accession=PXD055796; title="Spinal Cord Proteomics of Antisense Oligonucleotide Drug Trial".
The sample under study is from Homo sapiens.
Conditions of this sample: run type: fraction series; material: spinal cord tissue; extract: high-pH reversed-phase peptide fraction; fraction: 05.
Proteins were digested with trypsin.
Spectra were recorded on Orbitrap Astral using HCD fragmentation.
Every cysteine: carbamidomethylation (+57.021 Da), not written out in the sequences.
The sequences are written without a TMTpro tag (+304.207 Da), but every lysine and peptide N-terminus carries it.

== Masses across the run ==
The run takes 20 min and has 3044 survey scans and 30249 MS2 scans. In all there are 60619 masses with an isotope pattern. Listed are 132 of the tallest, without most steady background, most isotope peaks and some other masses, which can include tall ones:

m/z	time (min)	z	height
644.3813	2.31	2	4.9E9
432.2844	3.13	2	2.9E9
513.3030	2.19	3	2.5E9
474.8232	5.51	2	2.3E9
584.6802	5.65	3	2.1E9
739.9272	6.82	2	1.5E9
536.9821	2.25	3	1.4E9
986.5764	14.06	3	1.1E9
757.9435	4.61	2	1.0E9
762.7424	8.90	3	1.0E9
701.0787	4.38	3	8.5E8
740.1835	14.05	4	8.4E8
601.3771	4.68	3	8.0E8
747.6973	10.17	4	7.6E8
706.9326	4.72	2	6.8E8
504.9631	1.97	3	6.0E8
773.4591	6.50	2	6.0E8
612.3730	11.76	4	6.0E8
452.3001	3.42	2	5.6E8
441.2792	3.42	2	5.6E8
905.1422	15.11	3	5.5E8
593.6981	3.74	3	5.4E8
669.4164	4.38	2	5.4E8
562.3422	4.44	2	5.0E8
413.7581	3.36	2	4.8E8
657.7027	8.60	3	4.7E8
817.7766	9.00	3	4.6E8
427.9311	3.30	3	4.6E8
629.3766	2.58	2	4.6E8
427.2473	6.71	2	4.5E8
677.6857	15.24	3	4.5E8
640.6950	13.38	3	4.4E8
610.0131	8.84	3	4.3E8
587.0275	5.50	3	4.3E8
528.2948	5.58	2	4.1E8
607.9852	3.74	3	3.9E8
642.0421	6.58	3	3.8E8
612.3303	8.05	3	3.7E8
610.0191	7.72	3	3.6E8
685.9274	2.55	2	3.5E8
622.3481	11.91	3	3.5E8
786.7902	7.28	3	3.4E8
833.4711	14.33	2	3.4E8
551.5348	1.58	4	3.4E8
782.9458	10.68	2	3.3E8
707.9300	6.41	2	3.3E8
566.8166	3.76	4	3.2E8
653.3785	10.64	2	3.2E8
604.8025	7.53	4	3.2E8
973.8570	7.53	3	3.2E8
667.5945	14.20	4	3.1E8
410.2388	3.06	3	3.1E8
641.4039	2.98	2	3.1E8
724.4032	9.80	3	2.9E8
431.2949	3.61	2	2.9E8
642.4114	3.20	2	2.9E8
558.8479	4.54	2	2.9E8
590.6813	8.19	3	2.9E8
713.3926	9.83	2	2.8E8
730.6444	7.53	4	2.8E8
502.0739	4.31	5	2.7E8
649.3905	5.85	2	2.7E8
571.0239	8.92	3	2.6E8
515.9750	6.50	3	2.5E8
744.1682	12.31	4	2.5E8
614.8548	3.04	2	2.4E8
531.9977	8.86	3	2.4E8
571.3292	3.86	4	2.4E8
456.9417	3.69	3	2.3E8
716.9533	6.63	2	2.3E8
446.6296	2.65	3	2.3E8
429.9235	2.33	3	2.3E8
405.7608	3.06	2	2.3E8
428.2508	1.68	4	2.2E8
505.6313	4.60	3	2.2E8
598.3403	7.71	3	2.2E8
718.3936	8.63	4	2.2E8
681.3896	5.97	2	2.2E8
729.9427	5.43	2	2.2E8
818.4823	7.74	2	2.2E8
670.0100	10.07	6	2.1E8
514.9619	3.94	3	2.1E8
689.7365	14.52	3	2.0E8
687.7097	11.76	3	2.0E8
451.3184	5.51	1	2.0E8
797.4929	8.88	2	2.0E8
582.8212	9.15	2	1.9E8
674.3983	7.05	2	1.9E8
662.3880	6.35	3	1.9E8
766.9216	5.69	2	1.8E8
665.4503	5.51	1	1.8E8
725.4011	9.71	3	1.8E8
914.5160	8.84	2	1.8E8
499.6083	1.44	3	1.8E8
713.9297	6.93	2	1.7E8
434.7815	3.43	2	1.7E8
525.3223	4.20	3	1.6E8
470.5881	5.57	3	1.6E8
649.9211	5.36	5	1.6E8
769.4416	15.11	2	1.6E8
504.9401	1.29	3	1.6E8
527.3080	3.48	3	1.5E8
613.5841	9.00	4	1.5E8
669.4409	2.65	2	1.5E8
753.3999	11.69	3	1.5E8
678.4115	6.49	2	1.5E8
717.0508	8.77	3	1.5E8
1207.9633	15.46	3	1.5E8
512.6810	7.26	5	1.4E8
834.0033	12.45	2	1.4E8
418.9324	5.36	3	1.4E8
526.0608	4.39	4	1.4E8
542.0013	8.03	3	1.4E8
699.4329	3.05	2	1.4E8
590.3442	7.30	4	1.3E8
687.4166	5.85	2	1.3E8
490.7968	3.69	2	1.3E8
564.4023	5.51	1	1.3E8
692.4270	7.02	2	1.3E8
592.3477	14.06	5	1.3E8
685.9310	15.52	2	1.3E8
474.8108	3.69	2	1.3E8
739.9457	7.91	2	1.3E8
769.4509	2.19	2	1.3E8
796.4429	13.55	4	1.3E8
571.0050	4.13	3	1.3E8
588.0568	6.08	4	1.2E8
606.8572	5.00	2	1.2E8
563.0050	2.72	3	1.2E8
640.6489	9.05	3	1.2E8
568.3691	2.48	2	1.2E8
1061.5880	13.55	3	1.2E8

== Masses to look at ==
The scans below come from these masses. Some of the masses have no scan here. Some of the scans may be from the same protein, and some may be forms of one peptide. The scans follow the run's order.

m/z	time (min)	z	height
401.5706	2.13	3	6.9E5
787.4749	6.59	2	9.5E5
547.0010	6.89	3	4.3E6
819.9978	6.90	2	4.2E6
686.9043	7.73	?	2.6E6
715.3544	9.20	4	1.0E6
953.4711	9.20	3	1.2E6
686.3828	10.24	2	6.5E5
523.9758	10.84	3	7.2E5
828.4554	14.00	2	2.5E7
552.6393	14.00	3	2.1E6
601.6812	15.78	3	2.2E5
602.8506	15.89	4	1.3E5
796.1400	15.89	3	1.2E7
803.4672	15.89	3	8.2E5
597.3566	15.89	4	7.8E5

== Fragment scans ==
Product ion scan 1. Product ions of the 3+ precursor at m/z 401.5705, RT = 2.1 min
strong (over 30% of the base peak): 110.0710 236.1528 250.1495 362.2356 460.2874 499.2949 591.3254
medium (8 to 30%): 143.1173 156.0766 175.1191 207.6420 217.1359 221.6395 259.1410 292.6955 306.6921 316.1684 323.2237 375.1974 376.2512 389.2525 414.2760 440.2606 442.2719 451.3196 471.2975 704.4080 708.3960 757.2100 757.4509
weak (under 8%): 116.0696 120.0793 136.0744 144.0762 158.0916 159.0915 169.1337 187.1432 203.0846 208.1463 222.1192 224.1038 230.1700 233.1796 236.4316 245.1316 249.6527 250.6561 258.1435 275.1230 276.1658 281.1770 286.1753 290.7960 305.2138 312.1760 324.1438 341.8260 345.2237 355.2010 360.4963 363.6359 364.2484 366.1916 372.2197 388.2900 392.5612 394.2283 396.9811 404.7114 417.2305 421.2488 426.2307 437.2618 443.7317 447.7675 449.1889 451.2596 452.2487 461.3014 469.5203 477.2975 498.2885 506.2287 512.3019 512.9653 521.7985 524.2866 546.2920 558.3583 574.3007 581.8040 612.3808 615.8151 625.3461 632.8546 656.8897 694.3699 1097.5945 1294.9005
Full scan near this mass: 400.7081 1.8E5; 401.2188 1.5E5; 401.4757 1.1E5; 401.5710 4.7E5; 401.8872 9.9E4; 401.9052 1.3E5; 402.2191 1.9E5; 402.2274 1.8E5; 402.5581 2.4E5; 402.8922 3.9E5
Putative IDs:
1. GHLMAITR [99%]
Interpreted peaks:
  175.1191 y1
  276.1658 y2
  389.2525 y3
  460.2874 y4
  591.3254 y5
  704.4080 y6
  362.2356 b1
  499.2949 b2
  250.1495 b2++
  612.3808 b3
  306.6921 b3++
  372.2197 b4++
  158.0916 y1-NH3
  259.1410 y2-NH3
  442.2719 y4-H2O
  221.6395 y4-H2O++
  574.3007 y5-NH3
  471.2975 a2
  203.0846 int MA
  217.1359 int LM-CO
  245.1316 int LM
  286.1753 int AIT
  316.1684 int LMA
  110.0710 imm(H)
  305.2138 tag ion

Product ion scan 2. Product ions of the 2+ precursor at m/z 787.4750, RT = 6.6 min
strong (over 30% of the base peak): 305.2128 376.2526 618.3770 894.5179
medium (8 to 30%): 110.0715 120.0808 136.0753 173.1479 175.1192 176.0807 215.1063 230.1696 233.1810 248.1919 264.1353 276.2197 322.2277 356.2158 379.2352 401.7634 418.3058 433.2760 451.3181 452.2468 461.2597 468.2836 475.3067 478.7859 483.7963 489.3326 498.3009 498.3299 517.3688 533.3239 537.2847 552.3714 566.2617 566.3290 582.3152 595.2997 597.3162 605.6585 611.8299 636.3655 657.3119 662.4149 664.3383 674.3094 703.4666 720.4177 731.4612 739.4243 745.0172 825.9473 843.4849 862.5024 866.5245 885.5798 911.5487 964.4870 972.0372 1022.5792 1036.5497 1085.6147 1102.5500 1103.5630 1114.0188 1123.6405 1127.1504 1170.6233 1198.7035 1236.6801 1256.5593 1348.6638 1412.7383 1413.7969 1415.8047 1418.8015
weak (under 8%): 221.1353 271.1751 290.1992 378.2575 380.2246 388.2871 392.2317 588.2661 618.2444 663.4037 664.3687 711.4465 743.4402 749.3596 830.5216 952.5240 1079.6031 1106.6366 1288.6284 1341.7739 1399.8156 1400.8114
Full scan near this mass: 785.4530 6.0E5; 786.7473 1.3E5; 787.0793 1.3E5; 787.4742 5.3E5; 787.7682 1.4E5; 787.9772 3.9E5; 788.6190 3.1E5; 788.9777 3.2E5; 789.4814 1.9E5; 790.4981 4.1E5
Putative IDs:
1. ALEIYQTK [99%]
Interpreted peaks:
  451.3181 y1
  552.3714 y2
  843.4849 y4
  478.7859 y5++
  1085.6147 y6
  1198.7035 y7
  376.2526 b1
  489.3326 b2
  618.3770 b3
  731.4612 b4
  894.5179 b5
  1022.5792 b6
  1123.6405 b7
  662.4149 y3-H2O
  663.4037 y3-NH3
  703.4666 a4
  866.5245 a5
  356.2158 int LEI
  136.0753 imm(Y)
  305.2128 tag ion

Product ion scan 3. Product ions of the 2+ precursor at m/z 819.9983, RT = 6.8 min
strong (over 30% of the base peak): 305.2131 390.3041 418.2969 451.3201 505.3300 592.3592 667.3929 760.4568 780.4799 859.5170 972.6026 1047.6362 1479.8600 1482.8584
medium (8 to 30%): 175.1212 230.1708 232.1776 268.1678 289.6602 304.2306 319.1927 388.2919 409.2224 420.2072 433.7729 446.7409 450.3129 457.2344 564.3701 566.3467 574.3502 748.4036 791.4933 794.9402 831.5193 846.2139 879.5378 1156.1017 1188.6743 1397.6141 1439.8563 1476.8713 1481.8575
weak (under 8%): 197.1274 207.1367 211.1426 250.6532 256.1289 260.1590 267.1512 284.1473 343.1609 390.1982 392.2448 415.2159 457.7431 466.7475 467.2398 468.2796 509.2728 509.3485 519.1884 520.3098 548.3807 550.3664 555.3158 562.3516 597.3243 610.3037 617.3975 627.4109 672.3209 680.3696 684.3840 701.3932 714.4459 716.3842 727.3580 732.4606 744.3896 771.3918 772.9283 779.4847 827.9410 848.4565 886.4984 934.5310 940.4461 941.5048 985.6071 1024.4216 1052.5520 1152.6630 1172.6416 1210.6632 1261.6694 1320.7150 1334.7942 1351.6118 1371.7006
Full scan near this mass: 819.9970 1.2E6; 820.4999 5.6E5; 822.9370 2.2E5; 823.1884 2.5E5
Putative IDs:
1. LSSPAVITDK [99%]
Interpreted peaks:
  451.3201 y1
  566.3467 y2
  667.3929 y3
  780.4799 y4
  879.5378 y5
  1047.6362 y7
  418.2969 b1
  505.3300 b2
  592.3592 b3
  760.4568 b5
  859.5170 b6
  972.6026 b7
  1188.6743 b9
  574.3502 b3-H2O
  390.3041 a1
  564.3701 a3
  732.4606 a5
  831.5193 a6
  256.1289 int SPA
  343.1609 int SSPA
  597.3243 int PAVITD
  305.2131 tag ion

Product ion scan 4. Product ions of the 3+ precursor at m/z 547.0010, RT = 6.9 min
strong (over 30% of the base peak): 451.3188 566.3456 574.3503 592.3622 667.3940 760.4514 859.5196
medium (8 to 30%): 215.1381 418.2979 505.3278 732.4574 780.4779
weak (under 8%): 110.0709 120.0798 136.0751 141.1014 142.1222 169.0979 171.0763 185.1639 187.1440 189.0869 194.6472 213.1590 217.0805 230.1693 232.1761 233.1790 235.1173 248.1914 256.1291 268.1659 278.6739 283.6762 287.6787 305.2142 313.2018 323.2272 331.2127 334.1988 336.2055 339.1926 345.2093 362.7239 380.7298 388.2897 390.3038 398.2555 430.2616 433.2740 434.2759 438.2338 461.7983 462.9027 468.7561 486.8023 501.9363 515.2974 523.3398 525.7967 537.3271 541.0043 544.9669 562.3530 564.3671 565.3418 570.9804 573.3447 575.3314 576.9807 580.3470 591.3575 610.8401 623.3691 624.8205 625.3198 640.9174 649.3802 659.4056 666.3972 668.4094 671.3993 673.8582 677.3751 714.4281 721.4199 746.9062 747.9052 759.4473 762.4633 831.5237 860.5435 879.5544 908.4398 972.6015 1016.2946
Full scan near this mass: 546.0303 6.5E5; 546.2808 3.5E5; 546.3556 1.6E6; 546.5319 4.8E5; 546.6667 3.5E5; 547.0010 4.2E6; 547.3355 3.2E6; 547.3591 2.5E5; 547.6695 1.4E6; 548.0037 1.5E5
The same neutral mass as scan 3, in a different charge state and at about the same time. Shared peaks include that scan's b3, b5, b6, b7, y1, y2, y3 and y4.
Putative IDs:
1. LSSPAVITDK [99%]
Interpreted peaks:
  451.3188 y1
  566.3456 y2
  283.6762 y2++
  667.3940 y3
  334.1988 y3++
  780.4779 y4
  418.2979 b1
  505.3278 b2
  592.3622 b3
  760.4514 b5
  859.5196 b6
  972.6015 b7
  649.3802 y3-H2O
  762.4633 y4-H2O
  574.3503 b3-H2O
  671.3993 b4-H2O
  390.3038 a1
  564.3671 a3
  732.4574 a5
  831.5237 a6
  141.1014 int PA-CO
  169.0979 int PA
  185.1639 int VI-CO
  187.1440 int IT-CO
  189.0869 int TD-CO
  213.1590 int VI
  215.1381 int IT
  217.0805 int TD
  256.1291 int SPA
  268.1659 int PAV
  305.2142 tag ion

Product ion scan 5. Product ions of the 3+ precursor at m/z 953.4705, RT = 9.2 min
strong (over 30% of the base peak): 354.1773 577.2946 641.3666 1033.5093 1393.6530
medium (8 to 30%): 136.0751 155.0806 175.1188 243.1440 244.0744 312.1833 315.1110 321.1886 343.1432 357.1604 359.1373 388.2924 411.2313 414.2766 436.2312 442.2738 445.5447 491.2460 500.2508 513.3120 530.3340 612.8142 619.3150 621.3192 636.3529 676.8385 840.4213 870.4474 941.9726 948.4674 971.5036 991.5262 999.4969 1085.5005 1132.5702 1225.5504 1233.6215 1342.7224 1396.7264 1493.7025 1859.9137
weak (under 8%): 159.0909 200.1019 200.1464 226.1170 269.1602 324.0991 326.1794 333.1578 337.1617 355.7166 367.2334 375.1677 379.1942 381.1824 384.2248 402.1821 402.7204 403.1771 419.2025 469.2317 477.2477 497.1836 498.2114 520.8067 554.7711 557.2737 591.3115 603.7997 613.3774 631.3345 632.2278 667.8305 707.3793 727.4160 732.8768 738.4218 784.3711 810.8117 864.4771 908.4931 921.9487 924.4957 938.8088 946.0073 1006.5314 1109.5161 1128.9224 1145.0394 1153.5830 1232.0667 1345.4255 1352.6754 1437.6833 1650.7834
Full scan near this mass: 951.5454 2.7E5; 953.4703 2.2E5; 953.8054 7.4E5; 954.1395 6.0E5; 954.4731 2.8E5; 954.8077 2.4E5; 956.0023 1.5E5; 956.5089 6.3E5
Putative IDs:
1. HAQPTCPGAQLCTVYYASLNFR [99%]
Interpreted peaks:
  175.1188 y1
  436.2312 y3
  636.3529 y5
  707.3793 y6
  870.4474 y7
  1033.5093 y8
  1132.5702 y9
  1233.6215 y10
  1393.6530 y11
  1859.9137 y16
  1109.5161 y19++
  442.2738 b1
  513.3120 b2
  641.3666 b3
  321.1886 b3++
  738.4218 b4
  999.4969 b6
  500.2508 b6++
  1153.5830 b8
  577.2946 b8++
  612.8142 b9++
  1352.6754 b10
  676.8385 b10++
  419.2025 y3-NH3
  619.3150 y5-NH3
  921.9487 y16-NH3++
  312.1833 b3-H2O++
  411.2313 b5-H2O++
  491.2460 b6-H2O++
  603.7997 b9-H2O++
  667.8305 b10-H2O++
  414.2766 a1
  613.3774 a3
  971.5036 a6
  155.0806 int PG
  200.1019 int AQ
  226.1170 int QP
  315.1110 int CPG
  354.1773 int PGAQ
  357.1604 int LCT-H2O
  359.1373 int PTC
  375.1677 int LCT
  402.1821 int QLC
  136.0751 imm(Y)

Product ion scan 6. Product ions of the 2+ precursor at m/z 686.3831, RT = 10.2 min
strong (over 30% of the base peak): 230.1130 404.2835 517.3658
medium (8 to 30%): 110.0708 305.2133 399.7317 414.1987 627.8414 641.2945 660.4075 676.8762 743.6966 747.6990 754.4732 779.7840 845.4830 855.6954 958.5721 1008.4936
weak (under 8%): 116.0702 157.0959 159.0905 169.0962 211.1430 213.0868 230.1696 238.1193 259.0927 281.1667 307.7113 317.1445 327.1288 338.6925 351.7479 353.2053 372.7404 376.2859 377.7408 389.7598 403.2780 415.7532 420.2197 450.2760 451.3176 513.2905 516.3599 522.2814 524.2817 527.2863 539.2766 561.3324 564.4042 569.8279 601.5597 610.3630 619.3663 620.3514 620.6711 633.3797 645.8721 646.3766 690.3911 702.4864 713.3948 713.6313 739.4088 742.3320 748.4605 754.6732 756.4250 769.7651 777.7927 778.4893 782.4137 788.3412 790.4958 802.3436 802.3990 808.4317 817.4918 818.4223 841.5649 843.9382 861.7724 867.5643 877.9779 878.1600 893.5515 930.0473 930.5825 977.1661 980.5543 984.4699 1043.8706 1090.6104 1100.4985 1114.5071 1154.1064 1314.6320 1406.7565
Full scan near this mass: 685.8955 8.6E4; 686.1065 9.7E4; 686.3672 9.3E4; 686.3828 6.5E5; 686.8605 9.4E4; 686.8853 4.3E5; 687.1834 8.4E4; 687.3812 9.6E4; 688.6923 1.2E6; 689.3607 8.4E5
Putative IDs:
1. VIPACLPSPN [99%]
Interpreted peaks:
  230.1130 y2
  317.1445 y3
  414.1987 y4
  527.2863 y5
  404.2835 b1
  517.3658 b2
  845.4830 b5
  958.5721 b6
  213.0868 y2-NH3
  376.2859 a1
  817.4918 a5
  305.2133 tag ion

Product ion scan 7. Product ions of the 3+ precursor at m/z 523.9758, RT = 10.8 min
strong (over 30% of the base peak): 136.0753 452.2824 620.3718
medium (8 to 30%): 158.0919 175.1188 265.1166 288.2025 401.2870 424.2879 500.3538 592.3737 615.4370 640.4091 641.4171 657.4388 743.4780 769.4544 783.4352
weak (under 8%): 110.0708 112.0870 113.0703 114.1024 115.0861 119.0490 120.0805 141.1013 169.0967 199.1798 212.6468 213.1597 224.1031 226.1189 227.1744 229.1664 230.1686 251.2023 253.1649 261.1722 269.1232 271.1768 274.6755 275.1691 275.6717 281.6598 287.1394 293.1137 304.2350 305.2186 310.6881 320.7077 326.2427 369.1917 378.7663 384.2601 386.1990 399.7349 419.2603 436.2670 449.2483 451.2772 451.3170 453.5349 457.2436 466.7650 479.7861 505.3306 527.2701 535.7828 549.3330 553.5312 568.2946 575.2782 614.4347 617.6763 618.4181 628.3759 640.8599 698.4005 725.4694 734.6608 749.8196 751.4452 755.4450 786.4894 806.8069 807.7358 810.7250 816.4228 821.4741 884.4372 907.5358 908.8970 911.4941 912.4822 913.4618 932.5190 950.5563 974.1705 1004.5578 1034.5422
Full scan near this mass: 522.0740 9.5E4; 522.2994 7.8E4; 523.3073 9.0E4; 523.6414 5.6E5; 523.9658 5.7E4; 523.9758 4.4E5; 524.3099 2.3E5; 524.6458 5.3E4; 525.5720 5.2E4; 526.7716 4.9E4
Putative IDs:
1. FPAYERVLLR at M+2 [90%]
Interpreted peaks:
  175.1188 y1
  288.2025 y2
  401.2870 y3
  500.3538 y4
  452.2824 b1
  549.3330 b2
  620.3718 b3
  783.4352 b4
  912.4822 b5
  158.0919 y1-NH3
  271.1768 y2-NH3
  384.2601 y3-NH3
  424.2879 a1
  592.3737 a3
  755.4450 a4
  141.1013 int PA-CO
  169.0967 int PA
  199.1798 int LL-CO
  213.1597 int VL
  227.1744 int LL
  265.1166 int YE-CO
  293.1137 int YE
  326.2427 int VLL
  112.0870 imm(R-NH3)
  120.0805 imm(F)
  136.0753 imm(Y)

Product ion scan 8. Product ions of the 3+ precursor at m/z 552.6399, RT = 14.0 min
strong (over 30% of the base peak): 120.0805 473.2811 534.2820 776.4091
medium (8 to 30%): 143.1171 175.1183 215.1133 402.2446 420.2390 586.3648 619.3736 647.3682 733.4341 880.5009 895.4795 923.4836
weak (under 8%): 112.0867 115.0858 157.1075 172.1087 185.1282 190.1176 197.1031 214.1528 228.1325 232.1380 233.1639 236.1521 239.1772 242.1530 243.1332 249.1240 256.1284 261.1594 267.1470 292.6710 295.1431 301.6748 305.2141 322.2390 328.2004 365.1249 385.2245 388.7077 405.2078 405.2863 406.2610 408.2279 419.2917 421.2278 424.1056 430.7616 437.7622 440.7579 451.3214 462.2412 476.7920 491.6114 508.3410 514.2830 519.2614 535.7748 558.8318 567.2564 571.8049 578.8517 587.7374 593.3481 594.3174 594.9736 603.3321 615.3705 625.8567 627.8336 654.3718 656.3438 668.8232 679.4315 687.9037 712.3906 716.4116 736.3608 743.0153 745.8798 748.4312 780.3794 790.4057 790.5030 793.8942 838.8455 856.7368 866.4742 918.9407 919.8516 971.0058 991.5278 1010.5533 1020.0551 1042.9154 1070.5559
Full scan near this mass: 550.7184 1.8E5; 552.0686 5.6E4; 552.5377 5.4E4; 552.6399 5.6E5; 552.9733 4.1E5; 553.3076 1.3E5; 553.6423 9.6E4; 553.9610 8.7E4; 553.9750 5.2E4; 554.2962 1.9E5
Putative IDs:
1. DNLEFFLAGIGR [99%]
Interpreted peaks:
  175.1183 y1
  232.1380 y2
  402.2446 y4
  473.2811 y5
  586.3648 y6
  733.4341 y7
  880.5009 y8
  440.7579 y8++
  420.2390 b1
  534.2820 b2
  647.3682 b3
  776.4091 b4
  923.4836 b5
  157.1075 y1-H2O
  215.1133 y2-NH3
  328.2004 y3-NH3
  716.4116 y7-NH3
  991.5278 y9-H2O
  619.3736 a3
  895.4795 a5
  185.1282 int LA
  228.1325 int NL
  233.1639 int FL-CO
  243.1332 int LE
  261.1594 int FL
  267.1470 int FF-CO
  295.1431 int FF
  408.2279 int FFL
  112.0867 imm(R-NH3)
  120.0805 imm(F)
  305.2141 tag ion

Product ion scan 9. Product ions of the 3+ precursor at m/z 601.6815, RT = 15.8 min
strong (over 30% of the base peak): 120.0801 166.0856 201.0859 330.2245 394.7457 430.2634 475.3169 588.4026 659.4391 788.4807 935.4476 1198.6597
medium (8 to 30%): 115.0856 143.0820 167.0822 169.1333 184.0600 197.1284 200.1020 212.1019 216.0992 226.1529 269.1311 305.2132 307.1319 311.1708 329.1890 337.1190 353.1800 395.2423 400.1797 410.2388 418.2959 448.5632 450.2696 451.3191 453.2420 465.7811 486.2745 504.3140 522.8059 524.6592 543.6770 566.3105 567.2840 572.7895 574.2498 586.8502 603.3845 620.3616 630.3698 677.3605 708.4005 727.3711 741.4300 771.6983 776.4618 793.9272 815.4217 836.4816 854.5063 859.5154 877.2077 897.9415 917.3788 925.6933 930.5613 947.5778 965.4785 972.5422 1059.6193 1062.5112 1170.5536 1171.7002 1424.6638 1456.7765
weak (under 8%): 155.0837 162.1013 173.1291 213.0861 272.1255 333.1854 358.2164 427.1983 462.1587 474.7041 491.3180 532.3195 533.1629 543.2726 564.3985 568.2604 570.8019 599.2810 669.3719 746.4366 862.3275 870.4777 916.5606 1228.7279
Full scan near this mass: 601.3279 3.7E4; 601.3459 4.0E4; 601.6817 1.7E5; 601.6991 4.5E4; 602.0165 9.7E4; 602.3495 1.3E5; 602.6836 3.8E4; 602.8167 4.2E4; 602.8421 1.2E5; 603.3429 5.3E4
Putative IDs:
1. GLIAEAAQLGPVGGVF [98%]
Interpreted peaks:
  166.0856 y1
  475.3169 b2
  588.4026 b3
  659.4391 b4
  788.4807 b5
  859.5154 b6
  930.5613 b7
  1171.7002 b9
  1228.7279 b10
  272.1255 int AEA
  311.1708 int GPVG
  400.1797 int EAAQ
  410.2388 int PVGGV
  120.0801 imm(F)
  305.2132 tag ion

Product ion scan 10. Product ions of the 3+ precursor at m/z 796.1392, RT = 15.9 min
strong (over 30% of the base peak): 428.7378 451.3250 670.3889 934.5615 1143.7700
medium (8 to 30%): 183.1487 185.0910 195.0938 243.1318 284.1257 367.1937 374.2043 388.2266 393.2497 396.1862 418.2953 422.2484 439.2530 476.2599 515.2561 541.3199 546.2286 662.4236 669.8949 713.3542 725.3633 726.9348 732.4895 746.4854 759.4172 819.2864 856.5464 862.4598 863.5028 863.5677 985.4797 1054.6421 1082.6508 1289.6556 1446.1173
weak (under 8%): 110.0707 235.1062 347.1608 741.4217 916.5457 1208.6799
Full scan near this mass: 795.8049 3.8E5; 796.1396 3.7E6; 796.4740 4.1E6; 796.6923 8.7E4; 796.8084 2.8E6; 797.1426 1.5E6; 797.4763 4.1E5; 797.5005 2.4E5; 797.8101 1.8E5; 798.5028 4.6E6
Putative IDs:
1. LPEDPLLSGLLDSPALK [90%]
Interpreted peaks:
  451.3250 y1
  732.4895 y4
  934.5615 y6
  418.2953 b1
  759.4172 b4
  1082.6508 b7
  916.5457 y6-H2O
  863.5028 y14-NH3++
  741.4217 b4-H2O
  1208.6799 b9-H2O
  1054.6421 a7

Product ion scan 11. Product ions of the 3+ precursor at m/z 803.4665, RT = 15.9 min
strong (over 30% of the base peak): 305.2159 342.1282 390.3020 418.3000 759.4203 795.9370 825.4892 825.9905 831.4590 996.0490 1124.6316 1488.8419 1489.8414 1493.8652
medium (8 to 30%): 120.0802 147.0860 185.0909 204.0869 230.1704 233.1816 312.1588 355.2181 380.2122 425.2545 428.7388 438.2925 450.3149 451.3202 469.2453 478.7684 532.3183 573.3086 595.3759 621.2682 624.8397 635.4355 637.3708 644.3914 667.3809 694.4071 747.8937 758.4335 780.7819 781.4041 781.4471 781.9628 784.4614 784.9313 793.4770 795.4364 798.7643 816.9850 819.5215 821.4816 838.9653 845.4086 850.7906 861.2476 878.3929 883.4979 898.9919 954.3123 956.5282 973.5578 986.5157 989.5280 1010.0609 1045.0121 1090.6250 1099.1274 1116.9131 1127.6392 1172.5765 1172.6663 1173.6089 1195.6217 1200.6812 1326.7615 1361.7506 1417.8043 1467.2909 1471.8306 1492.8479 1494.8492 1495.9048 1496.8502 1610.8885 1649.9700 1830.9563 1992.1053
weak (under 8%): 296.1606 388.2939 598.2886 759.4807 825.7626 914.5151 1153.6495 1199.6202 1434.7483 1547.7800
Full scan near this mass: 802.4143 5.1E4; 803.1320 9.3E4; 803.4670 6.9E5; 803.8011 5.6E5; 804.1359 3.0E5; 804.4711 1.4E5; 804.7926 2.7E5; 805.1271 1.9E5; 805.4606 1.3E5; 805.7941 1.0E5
Compared with scan 10, the neutral mass is about 21.98 Da heavier. Recurring here: that scan's b1, b4 and y1. Shifted by that mass: scan 10's y6 to 956.5282.
Putative IDs:
1. LPEDPLLSGLLDSPALK with a sodium ion in place of a proton (+21.982 Da); the site is not settled [90%]
Interpreted peaks:
  451.3202 y1
  635.4355 y3
  819.5215 y5
  956.5282 y6
  478.7684 y6++
  1326.7615 y10
  1649.9700 y13
  825.4892 y13++
  996.0490 y16++
  418.3000 b1
  644.3914 b3
  759.4203 b4
  816.9850 y13-NH3++
  390.3020 a1
  342.1282 int PED
  305.2159 tag ion
  825.9905 y13++ M+1

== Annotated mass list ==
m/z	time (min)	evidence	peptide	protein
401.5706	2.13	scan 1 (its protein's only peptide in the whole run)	GHLMAITR	POLR2A (rests on one peptide)
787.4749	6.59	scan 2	ALEIYQTK	KLC1
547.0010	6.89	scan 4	LSSPAVITDK	PLG
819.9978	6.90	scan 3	LSSPAVITDK	PLG
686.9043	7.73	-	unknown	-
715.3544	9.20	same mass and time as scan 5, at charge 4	HAQPTCPGAQLCTVYYASLNFR	FASN
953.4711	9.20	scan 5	HAQPTCPGAQLCTVYYASLNFR	FASN
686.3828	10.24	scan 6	VIPACLPSPN	PLG
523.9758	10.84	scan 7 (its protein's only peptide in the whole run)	FPAYERVLLR at M+2	TJP2 (rests on one peptide)
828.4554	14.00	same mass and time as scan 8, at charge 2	DNLEFFLAGIGR	FASN
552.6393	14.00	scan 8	DNLEFFLAGIGR	FASN
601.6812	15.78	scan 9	GLIAEAAQLGPVGGVF	FASN
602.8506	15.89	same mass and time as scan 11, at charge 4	LPEDPLLSGLLDSPALK with a sodium ion in place of a proton (+21.982 Da); the site is not settled	FASN
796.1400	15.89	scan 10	LPEDPLLSGLLDSPALK	FASN
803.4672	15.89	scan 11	LPEDPLLSGLLDSPALK with a sodium ion in place of a proton (+21.982 Da); the site is not settled	FASN
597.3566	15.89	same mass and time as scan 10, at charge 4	LPEDPLLSGLLDSPALK	FASN

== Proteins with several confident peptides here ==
- Scans 3, 4 and 6: 2 peptides of Plasminogen (PLG, P00747). These scans cover residues 671-690 of its 810 residues.
- Scans 5, 8, 9, 10 and 11: 4 peptides of Fatty acid synthase (FASN, P49327). These scans cover residues 791-802, 1209-1225, 1553-1574 and 1954-1969 of its 2511 residues.